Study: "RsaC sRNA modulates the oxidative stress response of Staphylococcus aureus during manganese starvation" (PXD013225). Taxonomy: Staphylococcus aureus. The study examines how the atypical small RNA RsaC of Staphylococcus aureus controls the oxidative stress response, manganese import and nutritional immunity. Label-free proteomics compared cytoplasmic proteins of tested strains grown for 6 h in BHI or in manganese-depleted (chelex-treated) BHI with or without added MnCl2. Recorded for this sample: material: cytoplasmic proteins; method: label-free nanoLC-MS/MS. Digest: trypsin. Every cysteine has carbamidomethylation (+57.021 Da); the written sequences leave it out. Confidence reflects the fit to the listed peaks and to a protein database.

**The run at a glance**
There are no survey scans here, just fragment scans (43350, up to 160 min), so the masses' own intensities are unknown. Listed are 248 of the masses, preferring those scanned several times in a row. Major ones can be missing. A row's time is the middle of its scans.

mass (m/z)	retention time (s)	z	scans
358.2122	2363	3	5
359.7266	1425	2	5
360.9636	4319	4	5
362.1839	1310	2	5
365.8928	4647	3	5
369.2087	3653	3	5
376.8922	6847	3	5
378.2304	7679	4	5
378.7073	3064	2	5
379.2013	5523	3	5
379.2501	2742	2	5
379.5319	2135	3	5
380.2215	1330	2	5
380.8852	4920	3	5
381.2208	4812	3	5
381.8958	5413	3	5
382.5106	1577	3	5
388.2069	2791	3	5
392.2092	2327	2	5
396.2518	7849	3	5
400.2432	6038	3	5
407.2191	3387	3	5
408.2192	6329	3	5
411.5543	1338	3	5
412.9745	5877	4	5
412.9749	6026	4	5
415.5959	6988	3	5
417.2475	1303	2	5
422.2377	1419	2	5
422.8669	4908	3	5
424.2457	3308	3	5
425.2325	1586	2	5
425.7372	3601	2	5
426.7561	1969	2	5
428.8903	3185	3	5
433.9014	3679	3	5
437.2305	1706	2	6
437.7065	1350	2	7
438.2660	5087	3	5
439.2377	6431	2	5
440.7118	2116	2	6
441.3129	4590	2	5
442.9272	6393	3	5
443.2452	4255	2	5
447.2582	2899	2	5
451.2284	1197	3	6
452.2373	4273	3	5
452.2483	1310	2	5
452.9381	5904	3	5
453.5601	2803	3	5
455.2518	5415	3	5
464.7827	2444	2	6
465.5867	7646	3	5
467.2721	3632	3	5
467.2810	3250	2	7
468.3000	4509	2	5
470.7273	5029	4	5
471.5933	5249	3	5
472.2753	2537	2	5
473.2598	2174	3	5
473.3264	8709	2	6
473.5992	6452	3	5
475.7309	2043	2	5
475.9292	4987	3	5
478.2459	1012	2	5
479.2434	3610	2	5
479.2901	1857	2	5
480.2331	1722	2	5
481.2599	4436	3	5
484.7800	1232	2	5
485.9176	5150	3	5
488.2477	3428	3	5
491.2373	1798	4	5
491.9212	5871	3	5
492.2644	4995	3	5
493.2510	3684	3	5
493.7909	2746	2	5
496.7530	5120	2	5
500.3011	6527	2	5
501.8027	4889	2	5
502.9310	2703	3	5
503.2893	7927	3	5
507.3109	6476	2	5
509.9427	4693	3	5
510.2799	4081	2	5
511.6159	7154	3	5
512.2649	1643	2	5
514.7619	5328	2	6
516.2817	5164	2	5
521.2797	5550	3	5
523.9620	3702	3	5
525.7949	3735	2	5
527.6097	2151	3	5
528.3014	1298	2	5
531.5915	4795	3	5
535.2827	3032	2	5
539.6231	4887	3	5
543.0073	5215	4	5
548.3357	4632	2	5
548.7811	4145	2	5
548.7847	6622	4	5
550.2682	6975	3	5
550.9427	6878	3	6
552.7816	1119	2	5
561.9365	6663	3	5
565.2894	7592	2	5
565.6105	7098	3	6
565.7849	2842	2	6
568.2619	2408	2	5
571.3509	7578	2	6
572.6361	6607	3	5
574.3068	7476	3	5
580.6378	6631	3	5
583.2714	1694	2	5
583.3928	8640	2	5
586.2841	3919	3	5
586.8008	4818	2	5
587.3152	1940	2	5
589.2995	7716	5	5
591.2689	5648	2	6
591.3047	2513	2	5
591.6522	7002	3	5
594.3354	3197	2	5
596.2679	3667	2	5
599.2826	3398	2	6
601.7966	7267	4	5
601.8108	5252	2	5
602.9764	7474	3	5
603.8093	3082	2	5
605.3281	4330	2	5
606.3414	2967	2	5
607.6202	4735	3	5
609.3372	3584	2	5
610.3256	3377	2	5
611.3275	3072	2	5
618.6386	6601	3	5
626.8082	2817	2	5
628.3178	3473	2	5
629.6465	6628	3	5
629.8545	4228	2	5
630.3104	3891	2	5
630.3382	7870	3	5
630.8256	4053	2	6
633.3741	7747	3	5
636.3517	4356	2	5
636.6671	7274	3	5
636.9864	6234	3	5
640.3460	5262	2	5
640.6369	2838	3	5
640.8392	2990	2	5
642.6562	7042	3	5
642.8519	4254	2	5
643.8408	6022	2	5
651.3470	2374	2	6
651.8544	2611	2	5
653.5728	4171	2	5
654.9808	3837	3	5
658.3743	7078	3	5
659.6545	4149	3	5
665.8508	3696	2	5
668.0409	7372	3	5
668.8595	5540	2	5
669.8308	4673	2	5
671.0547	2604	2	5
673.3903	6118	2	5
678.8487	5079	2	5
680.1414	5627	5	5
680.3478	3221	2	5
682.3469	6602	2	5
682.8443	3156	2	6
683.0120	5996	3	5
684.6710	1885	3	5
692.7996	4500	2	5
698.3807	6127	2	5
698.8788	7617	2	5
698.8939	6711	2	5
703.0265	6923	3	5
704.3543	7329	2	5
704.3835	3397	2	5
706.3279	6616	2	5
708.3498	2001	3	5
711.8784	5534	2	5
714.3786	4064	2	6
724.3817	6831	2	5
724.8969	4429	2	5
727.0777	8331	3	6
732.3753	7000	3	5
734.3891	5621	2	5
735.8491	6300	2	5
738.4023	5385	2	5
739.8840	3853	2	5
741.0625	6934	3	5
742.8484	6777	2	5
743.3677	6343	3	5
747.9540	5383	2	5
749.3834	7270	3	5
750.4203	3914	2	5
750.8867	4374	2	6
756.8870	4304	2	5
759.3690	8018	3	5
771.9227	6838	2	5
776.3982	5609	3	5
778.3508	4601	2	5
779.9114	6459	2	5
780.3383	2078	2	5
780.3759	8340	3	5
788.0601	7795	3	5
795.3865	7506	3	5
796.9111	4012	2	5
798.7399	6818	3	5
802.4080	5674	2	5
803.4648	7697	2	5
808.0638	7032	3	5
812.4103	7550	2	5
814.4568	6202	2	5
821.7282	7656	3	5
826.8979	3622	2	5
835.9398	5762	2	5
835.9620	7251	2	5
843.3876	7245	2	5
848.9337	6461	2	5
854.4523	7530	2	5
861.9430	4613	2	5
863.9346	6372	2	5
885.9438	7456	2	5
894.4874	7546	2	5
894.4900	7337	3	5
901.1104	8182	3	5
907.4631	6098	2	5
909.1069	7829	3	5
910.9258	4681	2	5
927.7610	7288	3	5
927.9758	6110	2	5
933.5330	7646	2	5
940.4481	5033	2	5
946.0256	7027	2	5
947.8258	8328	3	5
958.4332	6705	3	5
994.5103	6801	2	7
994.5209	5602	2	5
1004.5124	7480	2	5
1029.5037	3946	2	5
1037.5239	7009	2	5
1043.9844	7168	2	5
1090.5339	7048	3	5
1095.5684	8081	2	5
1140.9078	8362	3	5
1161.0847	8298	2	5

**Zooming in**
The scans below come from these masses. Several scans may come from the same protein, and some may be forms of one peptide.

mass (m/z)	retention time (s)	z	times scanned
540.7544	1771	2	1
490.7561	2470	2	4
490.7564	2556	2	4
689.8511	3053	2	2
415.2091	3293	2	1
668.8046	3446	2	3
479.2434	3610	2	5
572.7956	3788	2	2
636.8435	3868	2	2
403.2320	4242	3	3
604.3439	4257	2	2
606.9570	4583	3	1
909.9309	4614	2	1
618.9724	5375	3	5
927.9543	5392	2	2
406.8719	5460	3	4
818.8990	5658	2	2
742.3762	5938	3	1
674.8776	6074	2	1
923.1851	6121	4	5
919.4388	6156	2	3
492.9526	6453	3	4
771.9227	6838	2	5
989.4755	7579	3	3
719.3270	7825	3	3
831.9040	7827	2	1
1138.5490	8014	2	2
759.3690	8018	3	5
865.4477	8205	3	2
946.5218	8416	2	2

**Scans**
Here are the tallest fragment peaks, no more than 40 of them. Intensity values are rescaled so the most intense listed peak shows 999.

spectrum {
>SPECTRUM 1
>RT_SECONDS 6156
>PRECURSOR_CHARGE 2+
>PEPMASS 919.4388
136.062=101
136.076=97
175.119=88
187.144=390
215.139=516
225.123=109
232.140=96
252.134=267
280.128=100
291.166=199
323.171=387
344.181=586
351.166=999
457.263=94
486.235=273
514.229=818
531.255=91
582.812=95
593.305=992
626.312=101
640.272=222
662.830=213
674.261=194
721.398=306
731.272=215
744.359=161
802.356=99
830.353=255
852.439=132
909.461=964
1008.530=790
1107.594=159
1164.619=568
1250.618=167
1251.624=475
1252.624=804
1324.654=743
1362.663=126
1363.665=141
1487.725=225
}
Fragment assignments: y1 +R = 175.119, y2 +G = 232.140, y5 +PTY = 593.305, y6 +K = 721.398, y7 +M = 852.439, y8 +G = 909.461, y9 +V = 1008.530, y10 +V = 1107.594, y11 +G = 1164.619, y11++ = 582.812, y12 +C = 1324.654, y12++ = 662.830, y13 +Y = 1487.725, y13++ = 744.359, b3 +[-17.0265]-QPA = 280.128, b4 +A = 351.166, b5 +Y = 514.229, b6 +C = 674.261, b8 +GV = 830.353, a3 = 252.134, a4 = 323.171, a5 = 486.235, a8 = 802.356, immonium Y = 136.076
Putative peptide: [-17.0265]-QPAAYCGVVGMKPTYGR (prob. 0.99)
Protein: Glutamyl-tRNA(Gln) amidotransferase subunit A (gatA, Q9RF07)
Further peaks fit a co-eluting peptide: TLEIQPQQNVYMVSGK [z=2] - b2 = 215.139, y3 = 291.166, b3 = 344.181, b4 = 457.263, y11 = 1250.618

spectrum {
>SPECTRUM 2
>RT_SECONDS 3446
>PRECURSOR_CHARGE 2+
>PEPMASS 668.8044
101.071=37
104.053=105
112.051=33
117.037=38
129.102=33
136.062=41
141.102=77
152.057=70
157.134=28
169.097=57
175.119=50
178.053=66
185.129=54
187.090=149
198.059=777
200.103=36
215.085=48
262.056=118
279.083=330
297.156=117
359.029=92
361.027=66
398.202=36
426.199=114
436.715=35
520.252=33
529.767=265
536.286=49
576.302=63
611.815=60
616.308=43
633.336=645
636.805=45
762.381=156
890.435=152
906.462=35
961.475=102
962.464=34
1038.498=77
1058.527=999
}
Fragment assignments: y1 +R = 175.119, y4 +PYT = 536.286, y5 +P = 633.336, y6 +E = 762.381, y7 +Q = 890.435, y8 +A = 961.475, y9 +P = 1058.527, y9++ = 529.767, b2 +MM[+15.9949] = 279.083, y5-NH3 = 616.308, y7-H2O++ = 436.715, b2-CH4SO = 215.085, p-CH4SO++ = 636.805, int. PA-CO = 141.102, int. PA = 169.097, int. AQ = 200.103, int. PAQ = 297.156, int. PAQE = 426.199, immonium Q = 101.071, immonium M = 104.053
Putative peptide: MM[+15.9949]PAQEPPYTR (prob. 0.60); M[+15.9949]MPAQEPPYTR (prob. 0.35)
Too few site-determining ions to place the modification firmly.
Protein: Alpha-acetolactate decarboxylase (TMSFP482_20890, A0A5S9EUG3)

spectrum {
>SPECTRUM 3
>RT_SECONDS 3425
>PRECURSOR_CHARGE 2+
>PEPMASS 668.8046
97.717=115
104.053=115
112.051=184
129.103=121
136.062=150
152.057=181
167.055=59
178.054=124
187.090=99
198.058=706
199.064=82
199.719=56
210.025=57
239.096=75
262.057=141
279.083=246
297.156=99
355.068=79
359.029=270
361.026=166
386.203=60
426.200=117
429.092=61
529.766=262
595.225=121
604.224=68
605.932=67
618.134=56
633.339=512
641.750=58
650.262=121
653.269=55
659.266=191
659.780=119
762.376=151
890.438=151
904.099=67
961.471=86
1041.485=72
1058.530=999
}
Fragment assignments: y5 = 633.339, y6 +E = 762.376, y7 +Q = 890.438, y8 +A = 961.471, y9 +P = 1058.530, y9++ = 529.766, b2 +MM[+15.9949] = 279.083, int. PAQ = 297.156, int. PAQE = 426.200, immonium M = 104.053
Putative peptide: MM[+15.9949]PAQEPPYTR (prob. 0.75); M[+15.9949]MPAQEPPYTR (prob. 0.20)
Too few site-determining ions to place the modification firmly.
Protein: Alpha-acetolactate decarboxylase (TMSFP482_20890, A0A5S9EUG3)

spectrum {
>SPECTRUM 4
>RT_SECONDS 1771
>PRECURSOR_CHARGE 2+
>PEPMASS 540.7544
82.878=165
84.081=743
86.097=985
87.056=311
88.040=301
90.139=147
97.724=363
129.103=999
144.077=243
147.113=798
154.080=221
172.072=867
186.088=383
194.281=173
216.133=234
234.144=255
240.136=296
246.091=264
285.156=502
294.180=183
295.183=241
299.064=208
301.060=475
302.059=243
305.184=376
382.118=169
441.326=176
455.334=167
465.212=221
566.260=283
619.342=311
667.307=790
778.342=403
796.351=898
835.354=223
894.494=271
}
Fragment assignments: y1 +K = 147.113, y2 +S = 234.144, y3 +A = 305.184, y4 +C = 465.212, y5 +T = 566.260, y6 +T = 667.307, y7 +E = 796.351, b2 +NG = 172.072, b3 +L = 285.156, y1-H2O = 129.103, y2-H2O = 216.133, y7-H2O = 778.342, a1 = 87.056, a2 = 144.077, immonium K-NH3 = 84.081, immonium L/I = 86.097
Putative peptide: NGLETTCASK (prob. 0.99)
Protein: Glutamyl-tRNA(Gln) amidotransferase subunit A (gatA, Q9RF07)

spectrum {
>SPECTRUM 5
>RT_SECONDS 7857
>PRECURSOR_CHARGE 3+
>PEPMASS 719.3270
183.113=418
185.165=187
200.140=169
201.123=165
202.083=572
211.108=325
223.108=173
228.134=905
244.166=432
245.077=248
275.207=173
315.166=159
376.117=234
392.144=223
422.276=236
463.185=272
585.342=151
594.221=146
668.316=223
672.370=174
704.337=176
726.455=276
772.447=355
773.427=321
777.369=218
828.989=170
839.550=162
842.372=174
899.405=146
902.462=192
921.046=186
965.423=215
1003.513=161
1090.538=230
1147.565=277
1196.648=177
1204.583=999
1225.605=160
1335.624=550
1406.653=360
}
Fragment assignments: y2 +KK = 275.207, y3 +F = 422.276, y4 +Y = 585.342, y5 +S = 672.370, y6 +T = 773.427, y7 +E = 902.462, y8 +T = 1003.513, y9 +S = 1090.538, y10 +G = 1147.565, y11 +G = 1204.583, y12 +M = 1335.624, y12++ = 668.316, y13 +A = 1406.653, y14++ +F = 777.369, y16++ +DE = 899.405, b2 +LN = 228.134, b2-NH3 = 211.108, a2 = 200.140, int. GGS = 202.083, int. DE = 245.077, int. MDE = 376.117, int. DEF = 392.144, int. DEFA = 463.185
Putative peptide: LNMDEFAMGGSTETSYFKK (prob. 0.99)
Protein: a variant or close relative of Glutamyl-tRNA(Gln) amidotransferase subunit A (gatA, Q9RF07)

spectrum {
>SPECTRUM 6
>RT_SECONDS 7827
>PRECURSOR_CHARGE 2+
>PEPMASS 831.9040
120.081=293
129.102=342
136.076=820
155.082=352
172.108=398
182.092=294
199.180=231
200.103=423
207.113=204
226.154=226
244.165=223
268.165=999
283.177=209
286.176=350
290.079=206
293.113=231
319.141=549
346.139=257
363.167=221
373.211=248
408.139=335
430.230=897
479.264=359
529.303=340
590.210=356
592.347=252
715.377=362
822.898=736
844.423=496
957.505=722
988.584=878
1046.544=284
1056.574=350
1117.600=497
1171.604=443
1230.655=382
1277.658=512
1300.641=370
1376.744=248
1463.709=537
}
Fragment assignments: y3 +PKE = 373.211, y4 +G = 430.230, y5 +V = 529.303, y6 +W = 715.377, y7 +E = 844.423, y8 +I = 957.505, y8++ = 479.264, y9 +V = 1056.574, y10 +D = 1171.604, y11 +E = 1300.641, y12 +Y = 1463.709, b2 +QA = 200.103, b3 +Y = 363.167, b2-H2O = 182.092, b3-NH3 = 346.139, b5-NH3 = 590.210, a2 = 172.108, p-H2O++ = 822.898, int. GP = 155.082, int. PK = 226.154, int. GPK = 283.177, int. YE = 293.113, int. YED = 408.139, immonium Y = 136.076
Putative peptide: QAYEDVIEWVGPKE (prob. 0.99)
Protein: Putative NAD(P)H nitroreductase SAV2523 (SAV2523, Q99RB2)

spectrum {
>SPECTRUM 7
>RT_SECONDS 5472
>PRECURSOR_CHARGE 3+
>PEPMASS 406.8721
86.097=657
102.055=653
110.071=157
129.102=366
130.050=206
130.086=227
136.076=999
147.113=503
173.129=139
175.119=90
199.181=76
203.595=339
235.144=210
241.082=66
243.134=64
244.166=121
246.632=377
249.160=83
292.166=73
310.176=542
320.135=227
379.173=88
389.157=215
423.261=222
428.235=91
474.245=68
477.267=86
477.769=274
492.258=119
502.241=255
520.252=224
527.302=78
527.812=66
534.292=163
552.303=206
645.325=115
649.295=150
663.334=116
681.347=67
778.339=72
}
Fragment assignments: y1 +K = 147.113, y2 +Y = 310.176, y3 +L = 423.261, y4 +E = 552.303, y5 +E = 681.347, y1-H2O = 129.102, y1-NH3 = 130.086, y2-H2O = 292.166, y4-H2O = 534.292, y5-H2O = 663.334, b3-H2O = 320.135, b5-H2O = 520.252, b6-H2O = 649.295, b7-H2O = 778.339, a1 = 102.055, int. LE = 243.134, immonium L/I = 86.097, immonium H = 110.071, immonium Y = 136.076
Putative peptide: EAHSLEELYK (prob. 0.99)
Protein: Glutamyl-tRNA(Gln) amidotransferase subunit A (gatA, Q9RF07)

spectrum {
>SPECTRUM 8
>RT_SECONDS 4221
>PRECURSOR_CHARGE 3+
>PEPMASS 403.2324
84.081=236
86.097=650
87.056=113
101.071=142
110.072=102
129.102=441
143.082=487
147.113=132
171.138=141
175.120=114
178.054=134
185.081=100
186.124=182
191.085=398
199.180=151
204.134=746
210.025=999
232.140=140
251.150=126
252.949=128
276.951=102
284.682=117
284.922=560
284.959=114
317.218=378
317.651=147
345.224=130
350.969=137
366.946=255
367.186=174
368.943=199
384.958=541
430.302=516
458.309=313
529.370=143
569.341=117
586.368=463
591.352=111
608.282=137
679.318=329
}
Fragment assignments: y1 +K = 147.113, y2 +G = 204.134, y3 +I = 317.218, y4 +L = 430.302, y5 +V = 529.370, b2 +LH = 251.150, b5 +NEN = 608.282, b6 +A = 679.318, y1-H2O = 129.102, y2-H2O = 186.124, immonium K-NH3 = 84.081, immonium L/I = 86.097, immonium N = 87.056, immonium H = 110.072
Putative peptide: LHNENAVLIGK (prob. 0.99)
Protein: Glutamyl-tRNA(Gln) amidotransferase subunit A (gatA, Q9RF07)

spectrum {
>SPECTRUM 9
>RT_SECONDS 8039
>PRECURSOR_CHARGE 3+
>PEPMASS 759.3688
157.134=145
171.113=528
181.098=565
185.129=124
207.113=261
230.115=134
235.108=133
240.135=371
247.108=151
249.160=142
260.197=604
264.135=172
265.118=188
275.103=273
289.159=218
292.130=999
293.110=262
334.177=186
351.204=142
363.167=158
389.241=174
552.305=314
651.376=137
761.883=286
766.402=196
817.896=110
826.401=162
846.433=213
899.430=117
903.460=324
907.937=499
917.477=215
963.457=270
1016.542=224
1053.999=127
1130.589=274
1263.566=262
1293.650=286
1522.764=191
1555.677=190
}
Fragment assignments: y2 +KL = 260.197, y3 +E = 389.241, y4 +Y = 552.305, y5 +V = 651.376, y6 +D = 766.402, y7 +H = 903.460, y8 +L = 1016.542, y9 +N = 1130.589, y10 +Y = 1293.650, y12 +TQ = 1522.764, y12++ = 761.883, y13++ +E = 826.401, y14++ +Y = 907.937, b2 +VA = 171.113, b3 +Y = 334.177, y13-NH3++ = 817.896, y14-NH3++ = 899.430, y15-NH3++ = 963.457, int. AY-CO = 207.113, int. TQ = 230.115, int. AY = 235.108, int. YQ-CO = 264.135, int. YQ = 292.130, int. AYQ = 363.167
Putative peptide: VAYQYETQYNLHDVYEKL (prob. 0.99)
Protein: Glutamyl-tRNA(Gln) amidotransferase subunit A (gatA, Q9RF07)

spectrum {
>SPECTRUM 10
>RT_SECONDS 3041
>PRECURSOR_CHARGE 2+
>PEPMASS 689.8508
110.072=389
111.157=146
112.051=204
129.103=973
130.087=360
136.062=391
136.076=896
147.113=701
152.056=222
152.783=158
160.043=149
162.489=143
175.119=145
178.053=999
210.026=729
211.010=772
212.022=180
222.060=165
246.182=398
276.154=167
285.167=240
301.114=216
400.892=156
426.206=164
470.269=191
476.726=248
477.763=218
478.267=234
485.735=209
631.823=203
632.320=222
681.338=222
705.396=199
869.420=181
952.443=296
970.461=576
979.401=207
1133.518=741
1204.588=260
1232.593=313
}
Fragment assignments: y1 +K = 147.113, y2 +V = 246.182, b2 +RQ = 285.167, b7 = 869.420, b8 +T = 970.461, b8++ = 485.735, b9 +Y = 1133.518, b10 +V = 1232.593, y1-H2O = 129.103, y1-NH3 = 130.087, y10-H2O = 1204.588, b7-H2O++ = 426.206, b8-H2O = 952.443, b8-H2O++ = 476.726, p-NH3++ = 681.338, immonium Y = 136.076
Putative peptide: RQPEQTETYVK (prob. 0.99)
Protein: Alpha-acetolactate decarboxylase (TMSFP482_20890, A0A5S9EUG3)

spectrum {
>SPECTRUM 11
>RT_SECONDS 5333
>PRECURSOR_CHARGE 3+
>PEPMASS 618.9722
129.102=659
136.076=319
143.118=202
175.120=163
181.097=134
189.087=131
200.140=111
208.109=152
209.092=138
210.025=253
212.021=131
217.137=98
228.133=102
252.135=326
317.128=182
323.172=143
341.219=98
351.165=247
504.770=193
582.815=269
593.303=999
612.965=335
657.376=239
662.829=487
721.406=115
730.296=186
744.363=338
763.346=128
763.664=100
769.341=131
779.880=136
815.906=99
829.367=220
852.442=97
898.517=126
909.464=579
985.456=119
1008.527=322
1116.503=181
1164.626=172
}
Compared with scan 1, the neutral mass is about 17.03 Da heavier. Recurring here: scan 1's y6, y7, y8, y9, y11, y11++, y12++ and y13++.
Fragment assignments: y1 +R = 175.120, y5 = 593.303, y6 +K = 721.406, y7 +M = 852.442, y8 +G = 909.464, y9 +V = 1008.527, y9++ = 504.770, y11 +GV = 1164.626, y11++ = 582.815, y12++ +C = 662.829, y13++ +Y = 744.363, y14++ +A = 779.880, b2-H2O = 208.109, b2-NH3 = 209.092, b4-NH3 = 351.165, b7-H2O = 730.296, b8-H2O = 829.367, b10-H2O = 985.456, b11-H2O = 1116.503, p-H2O+++ = 612.965, int. CGV = 317.128, immonium Y = 136.076
Putative peptide: QPAAYCGVVGMKPTYGR (prob. 0.99)
Protein: Glutamyl-tRNA(Gln) amidotransferase subunit A (gatA, Q9RF07)

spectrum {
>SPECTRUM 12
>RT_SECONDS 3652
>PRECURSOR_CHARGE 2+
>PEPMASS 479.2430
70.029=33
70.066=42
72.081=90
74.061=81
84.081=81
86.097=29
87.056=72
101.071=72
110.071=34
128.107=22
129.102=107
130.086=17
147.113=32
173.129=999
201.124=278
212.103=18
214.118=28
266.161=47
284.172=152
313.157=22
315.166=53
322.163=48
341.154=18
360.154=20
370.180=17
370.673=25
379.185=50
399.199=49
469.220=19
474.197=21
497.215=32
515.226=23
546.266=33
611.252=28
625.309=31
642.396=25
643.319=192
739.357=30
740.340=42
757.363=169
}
Fragment assignments: y1 +K = 147.113, y2 +H = 284.172, y3 +D = 399.199, y4 +F = 546.266, y5 +P = 643.319, y5++ = 322.163, y6 +N = 757.363, y6++ = 379.185, b2 +TV = 201.124, b3 +N = 315.166, y1-H2O = 129.102, y1-NH3 = 130.086, y2-H2O = 266.161, y5-H2O = 625.309, y5-H2O++ = 313.157, y6-H2O = 739.357, y6-NH3 = 740.340, y6-H2O++ = 370.180, y6-NH3++ = 370.673, a1 = 74.061, a2 = 173.129, int. NP = 212.103, int. VN = 214.118, int. PFD = 360.154, int. NPFD = 474.197, int. PFDH = 497.215, immonium P = 70.066, immonium V = 72.081, immonium K-NH3 = 84.081, immonium N = 87.056, immonium H = 110.071
Putative peptide: TVNPFDHK (prob. 0.99)
Protein: Glutamyl-tRNA(Gln) amidotransferase subunit A (gatA, Q9RF07)

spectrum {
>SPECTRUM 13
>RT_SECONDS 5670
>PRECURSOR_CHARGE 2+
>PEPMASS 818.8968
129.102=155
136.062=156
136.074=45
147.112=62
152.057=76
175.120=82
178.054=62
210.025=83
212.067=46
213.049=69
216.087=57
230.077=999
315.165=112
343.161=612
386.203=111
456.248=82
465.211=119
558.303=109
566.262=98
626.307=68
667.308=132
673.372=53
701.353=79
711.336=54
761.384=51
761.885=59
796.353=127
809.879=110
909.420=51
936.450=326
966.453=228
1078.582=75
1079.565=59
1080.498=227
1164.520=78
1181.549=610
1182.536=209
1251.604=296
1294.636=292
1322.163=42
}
Relative to scan 4, the neutral mass is about 556.28 Da heavier. Shared peaks include scan 4's y1, y4, y5, y6 and y7.
Fragment assignments: y1 +K = 147.112, y4 +CAS = 465.211, y5 +T = 566.262, y6 +T = 667.308, y7 +E = 796.353, y8 +L = 909.420, y9 +G = 966.453, y10 +N = 1080.498, y11 +T = 1181.549, y12 +I = 1294.636, y14++ +NI = 761.384, b2 +DN = 230.077, b3 +I = 343.161, b4 +I = 456.248, y1-H2O = 129.102, y11-NH3 = 1164.520, b2-H2O = 212.067, b2-NH3 = 213.049, b7-NH3 = 711.336, a3 = 315.165, p-H2O++ = 809.879, int. ITNG = 386.203, y14++ isotope = 761.885
Putative peptide: DNIITNGLETTCASK (prob. 0.99)
Protein: Glutamyl-tRNA(Gln) amidotransferase subunit A (gatA, Q9RF07)

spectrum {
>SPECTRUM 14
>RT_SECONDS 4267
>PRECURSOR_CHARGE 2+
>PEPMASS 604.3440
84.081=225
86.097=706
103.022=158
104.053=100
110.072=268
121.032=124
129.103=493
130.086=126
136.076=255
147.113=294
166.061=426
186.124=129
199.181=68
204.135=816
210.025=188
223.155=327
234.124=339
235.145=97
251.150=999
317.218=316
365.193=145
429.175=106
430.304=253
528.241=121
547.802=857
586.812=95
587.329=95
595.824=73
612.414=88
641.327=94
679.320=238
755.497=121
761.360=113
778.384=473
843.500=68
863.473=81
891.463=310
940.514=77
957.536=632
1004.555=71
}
Same neutral mass as scan 8, at another charge. The peaks in common include that scan's b2, b6, y1, y2, y3 and y4.
Fragment assignments: y1 +K = 147.113, y2 +G = 204.135, y3 +I = 317.218, y4 +L = 430.304, y8 = 843.500, y9 +N = 957.536, y10++ +H = 547.802, b2 +LH = 251.150, b3 +N = 365.193, b6 +ENA = 679.320, b7 +V = 778.384, b8 +L = 891.463, b9 +I = 1004.555, y1-H2O = 129.103, y1-NH3 = 130.086, y2-H2O = 186.124, y9-NH3 = 940.514, b7-NH3 = 761.360, a2 = 223.155, a8 = 863.473, p-NH3++ = 595.824, int. NENA = 429.175, immonium K-NH3 = 84.081, immonium L/I = 86.097, immonium H = 110.072
Putative peptide: LHNENAVLIGK (prob. 0.99)
Protein: Glutamyl-tRNA(Gln) amidotransferase subunit A (gatA, Q9RF07)

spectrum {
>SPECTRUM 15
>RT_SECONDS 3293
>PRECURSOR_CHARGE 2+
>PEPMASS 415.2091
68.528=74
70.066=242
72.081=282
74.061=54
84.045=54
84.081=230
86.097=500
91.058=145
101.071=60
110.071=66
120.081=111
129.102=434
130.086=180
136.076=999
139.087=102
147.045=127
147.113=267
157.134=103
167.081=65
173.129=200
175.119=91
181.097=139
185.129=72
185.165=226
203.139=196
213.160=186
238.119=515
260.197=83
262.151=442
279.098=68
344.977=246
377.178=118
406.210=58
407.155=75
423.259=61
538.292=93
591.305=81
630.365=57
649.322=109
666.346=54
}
Fragment assignments: nothing assigned
Putative peptide: no peptide assigned

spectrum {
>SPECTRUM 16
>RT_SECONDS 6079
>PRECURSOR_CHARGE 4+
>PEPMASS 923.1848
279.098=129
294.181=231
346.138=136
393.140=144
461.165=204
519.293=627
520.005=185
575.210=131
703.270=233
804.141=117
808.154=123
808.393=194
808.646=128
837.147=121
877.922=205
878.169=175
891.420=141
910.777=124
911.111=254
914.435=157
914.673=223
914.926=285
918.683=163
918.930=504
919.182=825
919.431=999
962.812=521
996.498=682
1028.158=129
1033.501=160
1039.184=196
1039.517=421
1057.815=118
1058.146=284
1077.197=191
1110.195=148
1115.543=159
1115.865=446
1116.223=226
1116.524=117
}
Fragment assignments: nothing assigned
Putative peptide: not identified

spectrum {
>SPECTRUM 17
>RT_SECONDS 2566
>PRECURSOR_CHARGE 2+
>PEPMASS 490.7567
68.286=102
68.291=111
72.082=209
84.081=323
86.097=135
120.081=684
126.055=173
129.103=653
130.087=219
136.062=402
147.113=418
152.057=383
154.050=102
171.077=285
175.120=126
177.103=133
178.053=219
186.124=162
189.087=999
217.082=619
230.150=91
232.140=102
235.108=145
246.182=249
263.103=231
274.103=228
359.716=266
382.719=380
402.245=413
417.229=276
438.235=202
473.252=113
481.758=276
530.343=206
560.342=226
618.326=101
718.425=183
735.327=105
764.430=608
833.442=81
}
Fragment assignments: y1 +K = 147.113, y2 +V = 246.182, y5 +GKE = 560.342, y7 +GF = 764.430, y7++ = 382.719, b2 +SE = 217.082, b3 +G = 274.103, b7 = 735.327, y1-H2O = 129.103, y1-NH3 = 130.087, y8-H2O++ = 438.235, a2 = 189.087, int. GK = 186.124, immonium V = 72.082, immonium K-NH3 = 84.081, immonium F = 120.081
Putative peptide: SEGFGKEVK (prob. 0.99)
Protein: Glutamyl-tRNA(Gln) amidotransferase subunit A (gatA, Q9RF07)

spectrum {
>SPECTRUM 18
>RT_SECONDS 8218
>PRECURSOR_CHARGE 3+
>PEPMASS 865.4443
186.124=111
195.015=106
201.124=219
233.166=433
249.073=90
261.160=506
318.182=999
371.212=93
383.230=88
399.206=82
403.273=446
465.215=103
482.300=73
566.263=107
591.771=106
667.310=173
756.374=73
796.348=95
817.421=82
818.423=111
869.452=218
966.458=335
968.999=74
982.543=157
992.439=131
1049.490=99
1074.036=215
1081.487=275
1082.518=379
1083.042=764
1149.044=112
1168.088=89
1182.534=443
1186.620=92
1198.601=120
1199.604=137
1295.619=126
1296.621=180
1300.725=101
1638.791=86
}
Relative to scan 13, this peptide measures about 957.53 Da heavier. Recurring here: that scan's y4, y5, y6, y7 and y9.
Fragment assignments: y4 = 465.215, y5 +T = 566.263, y6 +T = 667.310, y7 +E = 796.348, y9 +GL = 966.458, y10 +N[+0.9840] = 1081.487, y11 +T = 1182.534, y11++ = 591.771, y12 +I = 1295.619, b2 +LF = 261.160, b3 +G = 318.182, a2 = 233.166, int. GIPM = 399.206, y12 isotope = 1296.621
Putative peptide: LFGIPMGIKDNIITN[+0.9840]GLETTCASK (prob. 0.99)
Protein: Glutamyl-tRNA(Gln) amidotransferase subunit A (gatA, Q9RF07)

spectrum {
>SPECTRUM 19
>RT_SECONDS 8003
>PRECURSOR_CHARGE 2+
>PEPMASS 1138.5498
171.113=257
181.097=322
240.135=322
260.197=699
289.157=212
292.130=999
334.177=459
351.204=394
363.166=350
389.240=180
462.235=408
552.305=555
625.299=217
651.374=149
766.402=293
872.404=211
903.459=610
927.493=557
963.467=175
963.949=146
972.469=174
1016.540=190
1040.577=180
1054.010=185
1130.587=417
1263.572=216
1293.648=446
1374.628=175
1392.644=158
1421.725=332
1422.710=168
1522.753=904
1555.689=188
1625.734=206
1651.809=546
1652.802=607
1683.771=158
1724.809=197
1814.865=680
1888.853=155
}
The same neutral mass as scan 9, in a different charge state. Shared peaks include scan 9's y4, y5, y6, y7, y8, y9, y10 and y12.
Fragment assignments: y2 +KL = 260.197, y3 +E = 389.240, y4 +Y = 552.305, y5 +V = 651.374, y6 +D = 766.402, y7 +H = 903.459, y8 +L = 1016.540, y9 +N = 1130.587, y10 +Y = 1293.648, y11 +Q = 1421.725, y12 +T = 1522.753, y13 +E = 1651.809, y14 +Y = 1814.865, b2 +VA = 171.113, b3 +Y = 334.177, b4 +Q = 462.235, b5 +Y = 625.299, b13 = 1625.734, b14 +V = 1724.809, int. YQ = 292.130, int. AYQ = 363.166, y13 isotope = 1652.802
Putative peptide: VAYQYETQYNLHDVYEKL (prob. 0.99)
Protein: Glutamyl-tRNA(Gln) amidotransferase subunit A (gatA, Q9RF07)

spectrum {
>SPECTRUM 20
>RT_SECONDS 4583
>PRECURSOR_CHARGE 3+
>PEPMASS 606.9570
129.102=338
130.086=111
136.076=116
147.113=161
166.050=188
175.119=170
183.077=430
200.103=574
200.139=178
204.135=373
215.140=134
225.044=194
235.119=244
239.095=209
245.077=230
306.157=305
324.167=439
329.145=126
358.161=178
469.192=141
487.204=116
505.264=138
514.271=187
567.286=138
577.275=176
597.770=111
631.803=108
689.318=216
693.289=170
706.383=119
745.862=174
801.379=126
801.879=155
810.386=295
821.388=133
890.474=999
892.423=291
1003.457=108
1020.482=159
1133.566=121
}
Fragment assignments: y1 +K = 147.113, y2 +G = 204.135, y6 = 693.289, y7 +K = 821.388, y8 +A = 892.423, y9 +Q = 1020.482, y10 +L = 1133.566, y10++ = 567.286, y11++ +E = 631.803, y12++ +D = 689.318, y13++ +L = 745.862, y14++ +E = 810.386, b2 +AQ = 200.103, b3 +E = 329.145, y1-H2O = 129.102, y1-NH3 = 130.086, y9-NH3 = 1003.457, y14-H2O++ = 801.379, y14-NH3++ = 801.879, b2-NH3 = 183.077, int. AK = 200.139, int. DE = 245.077, int. ELD = 358.161, int. ELDE = 487.204
Putative peptide: AQELDELQAKDQMDGK (prob. 0.99)
Protein: Glutamyl-tRNA(Gln) amidotransferase subunit A (gatA, Q9RF07)

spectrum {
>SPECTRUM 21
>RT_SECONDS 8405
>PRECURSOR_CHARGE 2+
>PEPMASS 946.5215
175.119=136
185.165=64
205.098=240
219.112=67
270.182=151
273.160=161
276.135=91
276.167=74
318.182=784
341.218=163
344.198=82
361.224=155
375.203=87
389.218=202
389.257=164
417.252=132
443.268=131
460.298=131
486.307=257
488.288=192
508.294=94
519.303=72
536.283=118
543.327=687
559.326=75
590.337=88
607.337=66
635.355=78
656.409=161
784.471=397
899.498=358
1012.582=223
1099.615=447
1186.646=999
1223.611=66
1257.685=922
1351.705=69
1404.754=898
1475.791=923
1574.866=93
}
Fragment assignments: y1 +R = 175.119, y2 +T = 276.167, y4 +PL = 486.307, y5 +G = 543.327, y6 +I = 656.409, y7 +Q = 784.471, y8 +D = 899.498, y9 +L = 1012.582, y10 +S = 1099.615, y11 +S = 1186.646, y12 +A = 1257.685, y13 +F = 1404.754, y14 +A = 1475.791, y15 +V = 1574.866, b2 +FG = 205.098, b3 +L = 318.182, b4 +V = 417.252, b5 +A = 488.288, b6 +F = 635.355, a4 = 389.257, int. AF = 219.112, int. GLV = 270.182, int. GLVA = 341.218, int. VAFA = 389.218
Putative peptide: FGLVAFASSLDQIGPLTR (prob. 0.99)
Protein: Glutamyl-tRNA(Gln) amidotransferase subunit A (gatA, Q9RF07)

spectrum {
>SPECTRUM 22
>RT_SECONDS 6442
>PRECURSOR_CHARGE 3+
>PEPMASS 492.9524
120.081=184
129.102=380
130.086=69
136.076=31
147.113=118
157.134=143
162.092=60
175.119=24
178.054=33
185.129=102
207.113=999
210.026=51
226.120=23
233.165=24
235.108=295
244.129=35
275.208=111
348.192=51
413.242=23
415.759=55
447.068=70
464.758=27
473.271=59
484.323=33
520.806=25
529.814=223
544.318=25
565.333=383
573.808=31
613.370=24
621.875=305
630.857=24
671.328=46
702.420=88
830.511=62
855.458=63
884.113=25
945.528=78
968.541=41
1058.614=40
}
Fragment assignments: y1 +K = 147.113, y2 +K = 275.208, y6 = 702.420, y7 +K = 830.511, y7++ = 415.759, y8 +D = 945.528, y8++ = 473.271, y9 +L = 1058.614, y9++ = 529.814, y10++ +A = 565.333, y11++ +L = 621.875, b2 +SF = 235.108, b3 +L = 348.192, y1-H2O = 129.102, y1-NH3 = 130.086, y8-NH3++ = 464.758, y9-H2O++ = 520.806, a2 = 207.113, int. LA-CO = 157.134, int. LA = 185.129, int. DK = 244.129, int. LALD = 413.242, immonium F = 120.081
Putative peptide: SFLALDKENAIKK (prob. 0.99)
Protein: Glutamyl-tRNA(Gln) amidotransferase subunit A (gatA, Q9RF07)

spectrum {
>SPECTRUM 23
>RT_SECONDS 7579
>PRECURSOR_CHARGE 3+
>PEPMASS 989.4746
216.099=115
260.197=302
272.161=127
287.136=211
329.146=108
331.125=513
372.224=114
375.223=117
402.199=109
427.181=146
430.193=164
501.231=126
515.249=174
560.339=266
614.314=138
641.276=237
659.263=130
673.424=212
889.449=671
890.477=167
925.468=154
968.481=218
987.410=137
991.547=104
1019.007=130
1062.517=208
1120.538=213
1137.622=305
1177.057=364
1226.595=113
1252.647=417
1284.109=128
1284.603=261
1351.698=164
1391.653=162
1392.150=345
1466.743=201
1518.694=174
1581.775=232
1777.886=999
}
Fragment assignments: y2 +IK = 260.197, y3 +D = 375.223, y5 +GK = 560.339, y6 +I = 673.424, y10 = 1137.622, y11 +D = 1252.647, y12 +V = 1351.698, y13 +D = 1466.743, y14 +D = 1581.775, y16 +PV = 1777.886, y16++ = 889.449, y18++ +SA = 968.481, y19++ +T = 1019.007, y20++ +S = 1062.517, y22++ +ND = 1177.057, y23++ +V = 1226.595, y24++ +D = 1284.109, y27++ +SGA = 1391.653, b3 +AIS = 272.161, b6 +GAD = 515.249, b7 +V = 614.314, int. SGA = 216.099, int. DVN = 329.146, int. SGAD = 331.125, int. PVDD = 427.181, int. PVDDVD = 641.276, y24++ isotope = 1284.603, y27++ isotope = 1392.150
Putative peptide: AISGADVNDSTSAPVDDVDFTSEIGKDIK (prob. 0.99)
Protein: a variant or close relative of Glutamyl-tRNA(Gln) amidotransferase subunit A (gatA, Q9RF07)

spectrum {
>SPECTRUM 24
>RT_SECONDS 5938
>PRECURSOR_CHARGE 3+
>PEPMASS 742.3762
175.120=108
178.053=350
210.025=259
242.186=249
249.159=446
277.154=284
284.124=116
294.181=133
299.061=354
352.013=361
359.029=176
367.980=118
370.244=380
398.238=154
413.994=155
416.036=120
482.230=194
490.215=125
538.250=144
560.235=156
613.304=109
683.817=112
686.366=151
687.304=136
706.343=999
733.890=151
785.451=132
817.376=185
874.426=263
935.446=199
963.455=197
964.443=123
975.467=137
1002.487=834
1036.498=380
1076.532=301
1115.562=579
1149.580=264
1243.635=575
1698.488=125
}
Fragment assignments: y4 = 538.250, y6 +PA = 706.343, y8 +TQ = 935.446, y9 +T = 1036.498, y10 +I = 1149.580, b2 +IY = 277.154, b8 = 963.455, b8++ = 482.230, b9 +L = 1076.532, b7-NH3 = 817.376, a2 = 249.159, int. PAD = 284.124, int. PADFE = 560.235
Putative peptide: IYSNKNNELITTQPADFEK (prob. 0.90)
Protein: Lipoteichoic acid synthase (ltaS, Q99VQ4)

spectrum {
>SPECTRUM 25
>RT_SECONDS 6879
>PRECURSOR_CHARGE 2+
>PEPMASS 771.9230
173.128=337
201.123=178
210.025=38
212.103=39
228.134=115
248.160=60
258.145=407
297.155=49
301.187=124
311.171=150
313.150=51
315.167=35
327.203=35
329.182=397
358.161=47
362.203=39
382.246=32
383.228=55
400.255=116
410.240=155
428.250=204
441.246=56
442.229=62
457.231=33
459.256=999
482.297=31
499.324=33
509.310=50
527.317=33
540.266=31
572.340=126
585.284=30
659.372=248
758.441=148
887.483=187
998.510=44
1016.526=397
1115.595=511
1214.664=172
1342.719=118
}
Fragment assignments: y2 +TK = 248.160, y3 +N = 362.203, y4 +P = 459.256, y5 +L = 572.340, y6 +S = 659.372, y7 +V = 758.441, y8 +E = 887.483, y9 +E = 1016.526, y10 +V = 1115.595, y11 +V = 1214.664, y13 +GA = 1342.719, b2 +SL = 201.123, b3 +G = 258.145, b4 +A = 329.182, b5 +V = 428.250, b6 +V = 527.317, y4-H2O = 441.246, y4-NH3 = 442.229, y9-H2O = 998.510, b4-H2O = 311.171, b5-H2O = 410.240, b6-H2O = 509.310, a2 = 173.128, a4 = 301.187, a5 = 400.255, a6 = 499.324, int. PN = 212.103, int. GAV = 228.134, int. PNT = 313.150, int. GAVV = 327.203, int. VEE = 358.161, int. VVEE = 457.231
Putative peptide: SLGAVVEEVSLPNTK (prob. 0.99)
Protein: Glutamyl-tRNA(Gln) amidotransferase subunit A (gatA, Q9RF07)

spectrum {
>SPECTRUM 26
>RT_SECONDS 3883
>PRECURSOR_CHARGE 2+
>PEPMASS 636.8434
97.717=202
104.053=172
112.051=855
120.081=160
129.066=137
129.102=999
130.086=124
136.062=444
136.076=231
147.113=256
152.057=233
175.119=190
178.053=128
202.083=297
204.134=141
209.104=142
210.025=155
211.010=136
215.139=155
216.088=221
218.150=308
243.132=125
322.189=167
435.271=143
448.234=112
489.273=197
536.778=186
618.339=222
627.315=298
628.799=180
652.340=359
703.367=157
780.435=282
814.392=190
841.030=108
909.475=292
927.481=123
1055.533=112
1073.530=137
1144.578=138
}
Fragment assignments: y1 +K = 147.113, y2 +A = 218.150, y6 = 703.367, y9 +QEL = 1073.530, y10 +A = 1144.578, b7 = 814.392, b8 +L = 927.481, b9 +Q = 1055.533, y1-H2O = 129.102, y1-NH3 = 130.086, b8-H2O = 909.475
Putative peptide: KAQELDELQAK (prob. 0.99)
Protein: Glutamyl-tRNA(Gln) amidotransferase subunit A (gatA, Q9RF07)

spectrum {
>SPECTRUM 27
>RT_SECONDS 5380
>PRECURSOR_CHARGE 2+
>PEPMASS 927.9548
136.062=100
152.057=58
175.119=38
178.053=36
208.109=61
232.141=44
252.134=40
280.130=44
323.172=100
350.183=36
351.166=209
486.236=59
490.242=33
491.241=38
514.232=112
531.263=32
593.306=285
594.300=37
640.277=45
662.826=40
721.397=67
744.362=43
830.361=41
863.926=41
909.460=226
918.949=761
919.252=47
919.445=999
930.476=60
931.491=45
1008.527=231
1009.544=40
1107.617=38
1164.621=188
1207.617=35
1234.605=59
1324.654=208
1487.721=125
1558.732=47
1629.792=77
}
The same neutral mass as scan 11, at another charge. Recurring here: scan 11's y1, y5, y6, y8, y9, y11, y12++ and y13++.
Fragment assignments: y1 +R = 175.119, y2 +G = 232.141, y5 +PTY = 593.306, y6 +K = 721.397, y8 +GM = 909.460, y9 +V = 1008.527, y11 +GV = 1164.621, y12 +C = 1324.654, y12++ = 662.826, y13 +Y = 1487.721, y13++ = 744.362, y15 +AA = 1629.792, y16++ +P = 863.926, b5 = 531.263, b2-H2O = 208.109, b3-NH3 = 280.130, b4-H2O = 350.183, b4-NH3 = 351.166, b5-NH3 = 514.232, b8-NH3 = 830.361, p-H2O++ = 918.949, p-NH3++ = 919.445
Putative peptide: QPAAYCGVVGMKPTYGR (prob. 0.99)
Protein: Glutamyl-tRNA(Gln) amidotransferase subunit A (gatA, Q9RF07)

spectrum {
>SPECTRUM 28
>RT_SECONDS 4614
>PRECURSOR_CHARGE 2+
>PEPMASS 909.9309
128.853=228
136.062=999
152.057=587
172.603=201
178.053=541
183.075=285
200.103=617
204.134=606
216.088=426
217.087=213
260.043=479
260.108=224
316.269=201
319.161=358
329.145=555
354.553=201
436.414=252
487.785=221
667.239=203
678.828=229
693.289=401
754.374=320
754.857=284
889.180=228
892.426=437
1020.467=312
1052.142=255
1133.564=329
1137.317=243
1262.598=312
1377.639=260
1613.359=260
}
Same neutral mass as scan 20, in a different charge state. The peaks in common include that scan's b2, b3, y2, y6, y8, y9 and y10.
Fragment assignments: y2 +GK = 204.134, y3 +D = 319.161, y6 +DQM = 693.289, y8 +AK = 892.426, y9 +Q = 1020.467, y10 +L = 1133.564, y11 +E = 1262.598, y12 +D = 1377.639, b2 +AQ = 200.103, b3 +E = 329.145, b2-NH3 = 183.075
Putative peptide: AQELDELQAKDQMDGK (prob. 0.99)
Protein: Glutamyl-tRNA(Gln) amidotransferase subunit A (gatA, Q9RF07)

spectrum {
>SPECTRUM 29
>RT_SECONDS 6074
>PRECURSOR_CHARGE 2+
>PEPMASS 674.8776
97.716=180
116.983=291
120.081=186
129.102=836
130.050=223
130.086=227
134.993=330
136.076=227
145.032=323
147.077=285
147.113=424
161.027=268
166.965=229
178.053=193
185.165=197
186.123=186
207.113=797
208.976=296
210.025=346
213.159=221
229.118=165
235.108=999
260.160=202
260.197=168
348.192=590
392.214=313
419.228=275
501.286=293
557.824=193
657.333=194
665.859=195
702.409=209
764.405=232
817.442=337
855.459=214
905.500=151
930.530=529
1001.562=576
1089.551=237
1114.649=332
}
Relative to scan 22, the neutral mass is about 128.09 Da lighter. Shared peaks include that scan's b2, b3 and y1. Shifted by that mass, divided by the ion's charge: scan 22's y7 to 702.409 (y6 here), y8 to 817.442 (y7 here), y9 to 930.530 (y8 here), y10++ to 501.286 (y9++ here), y11++ to 557.824 (y10++ here).
Fragment assignments: y1 +K = 147.113, y2 +I = 260.197, y6 = 702.409, y7 +D = 817.442, y8 +L = 930.530, y9 +A = 1001.562, y9++ = 501.286, y10 +L = 1114.649, y10++ = 557.824, b2 +SF = 235.108, b3 +L = 348.192, b4 +A = 419.228, b10 = 1089.551, y1-H2O = 129.102, y1-NH3 = 130.086, a2 = 207.113, int. LD = 229.118, immonium F = 120.081
Putative peptide: SFLALDKENAIK (prob. 0.99)
Protein: Glutamyl-tRNA(Gln) amidotransferase subunit A (gatA, Q9RF07)

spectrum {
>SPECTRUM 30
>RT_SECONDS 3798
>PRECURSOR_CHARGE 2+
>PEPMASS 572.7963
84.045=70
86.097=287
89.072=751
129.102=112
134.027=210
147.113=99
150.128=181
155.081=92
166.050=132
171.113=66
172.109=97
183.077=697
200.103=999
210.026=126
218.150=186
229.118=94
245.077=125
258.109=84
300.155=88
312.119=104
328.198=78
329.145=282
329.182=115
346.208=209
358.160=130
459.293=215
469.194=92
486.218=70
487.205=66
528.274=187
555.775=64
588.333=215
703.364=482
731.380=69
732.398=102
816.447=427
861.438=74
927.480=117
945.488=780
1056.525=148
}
Compared with scan 26, the neutral mass is about 128.09 Da lighter. Recurring here: scan 26's y1, y2 and y6.
Fragment assignments: y1 +K = 147.113, y2 +A = 218.150, y3 +Q = 346.208, y4 +L = 459.293, y5 +E = 588.333, y6 +D = 703.364, y7 +L = 816.447, y8 +E = 945.488, b2 +AQ = 200.103, b3 +E = 329.145, y1-H2O = 129.102, y3-H2O = 328.198, y3-NH3 = 329.182, y8-H2O = 927.480, y9-NH3 = 1056.525, y9-H2O++ = 528.274, b2-NH3 = 183.077, b3-NH3 = 312.119, a2 = 172.109, int. LD = 229.118, int. DE = 245.077, int. QE = 258.109, int. ELD = 358.160, int. QELD = 486.218, int. ELDE = 487.205, immonium E-H2O = 84.045, immonium L/I = 86.097
Putative peptide: AQELDELQAK (prob. 0.99)
Protein: Glutamyl-tRNA(Gln) amidotransferase subunit A (gatA, Q9RF07)

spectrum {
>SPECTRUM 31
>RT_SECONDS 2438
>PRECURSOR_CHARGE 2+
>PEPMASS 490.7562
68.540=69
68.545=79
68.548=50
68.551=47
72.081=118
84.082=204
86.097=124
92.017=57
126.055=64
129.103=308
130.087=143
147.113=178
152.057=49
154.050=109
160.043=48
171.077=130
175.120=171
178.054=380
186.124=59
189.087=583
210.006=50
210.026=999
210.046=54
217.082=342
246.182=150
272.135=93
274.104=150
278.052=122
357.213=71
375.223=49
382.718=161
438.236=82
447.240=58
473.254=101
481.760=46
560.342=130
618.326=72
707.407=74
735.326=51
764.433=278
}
Same precursor as scan 17, but 2 min earlier. Recurring here: scan 17's b2, b3, b7, y1, y2, y5, y7 and y7++.
Fragment assignments: y1 +K = 147.113, y2 +V = 246.182, y3 +E = 375.223, y5 +GK = 560.342, y6 +F = 707.407, y7 +G = 764.433, y7++ = 382.718, y8++ +E = 447.240, b2 +SE = 217.082, b3 +G = 274.104, b7 = 735.326, y1-H2O = 129.103, y1-NH3 = 130.087, y3-H2O = 357.213, y8-H2O++ = 438.236, a2 = 189.087, int. GK = 186.124, immonium V = 72.081, immonium K-NH3 = 84.082
Putative peptide: SEGFGKEVK (prob. 0.99)
Protein: Glutamyl-tRNA(Gln) amidotransferase subunit A (gatA, Q9RF07)

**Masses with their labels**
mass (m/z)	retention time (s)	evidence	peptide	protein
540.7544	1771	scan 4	NGLETTCASK	gatA
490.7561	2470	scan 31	SEGFGKEVK	gatA
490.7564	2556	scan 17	SEGFGKEVK	gatA
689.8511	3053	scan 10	RQPEQTETYVK	Alpha-acetolactate decarboxylase (A0A5S9EUG3)
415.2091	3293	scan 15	unlabelled	-
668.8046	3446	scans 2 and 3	MM[+15.9949]PAQEPPYTR (site uncertain)	Alpha-acetolactate decarboxylase (A0A5S9EUG3)
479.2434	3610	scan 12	TVNPFDHK	gatA
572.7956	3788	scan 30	AQELDELQAK	gatA
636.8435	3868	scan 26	KAQELDELQAK	gatA
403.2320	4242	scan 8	LHNENAVLIGK	gatA
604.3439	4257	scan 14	LHNENAVLIGK	gatA
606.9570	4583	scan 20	AQELDELQAKDQMDGK	gatA
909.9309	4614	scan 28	AQELDELQAKDQMDGK	gatA
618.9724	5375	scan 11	QPAAYCGVVGMKPTYGR	gatA
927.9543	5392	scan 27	QPAAYCGVVGMKPTYGR	gatA
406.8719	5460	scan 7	EAHSLEELYK	gatA
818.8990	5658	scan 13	DNIITNGLETTCASK	gatA
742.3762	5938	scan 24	IYSNKNNELITTQPADFEK	ltaS
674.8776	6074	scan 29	SFLALDKENAIK	gatA
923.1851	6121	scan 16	unlabelled	-
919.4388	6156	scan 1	[-17.0265]-QPAAYCGVVGMKPTYGR	gatA
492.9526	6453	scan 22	SFLALDKENAIKK	gatA
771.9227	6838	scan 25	SLGAVVEEVSLPNTK	gatA
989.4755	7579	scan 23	AISGADVNDSTSAPVDDVDFTSEIGKDIK	a variant or close relative of gatA
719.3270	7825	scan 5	LNMDEFAMGGSTETSYFKK	a variant or close relative of gatA
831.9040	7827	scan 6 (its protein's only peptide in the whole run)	QAYEDVIEWVGPKE	SAV2523 (rests on one peptide)
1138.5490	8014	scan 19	VAYQYETQYNLHDVYEKL	gatA
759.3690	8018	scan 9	VAYQYETQYNLHDVYEKL	gatA
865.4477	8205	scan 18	LFGIPMGIKDNIITN[+0.9840]GLETTCASK	gatA
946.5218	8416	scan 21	FGLVAFASSLDQIGPLTR	gatA

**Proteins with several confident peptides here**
- Scans 1, 4, 5, 7, 8, 9, 11, 12, 13, 14, 17, 18, 19, 20, 21, 22, 23, 25, 26, 27, 28, 29, 30 and 31: 18 peptides of Glutamyl-tRNA(Gln) amidotransferase subunit A (gatA, Q9RF07) or of its close relatives.
- Scans 2, 3 and 10: 2 peptides of Alpha-acetolactate decarboxylase (TMSFP482_20890, A0A5S9EUG3). These scans cover residues 125-135 and 142-152 of its 234 residues.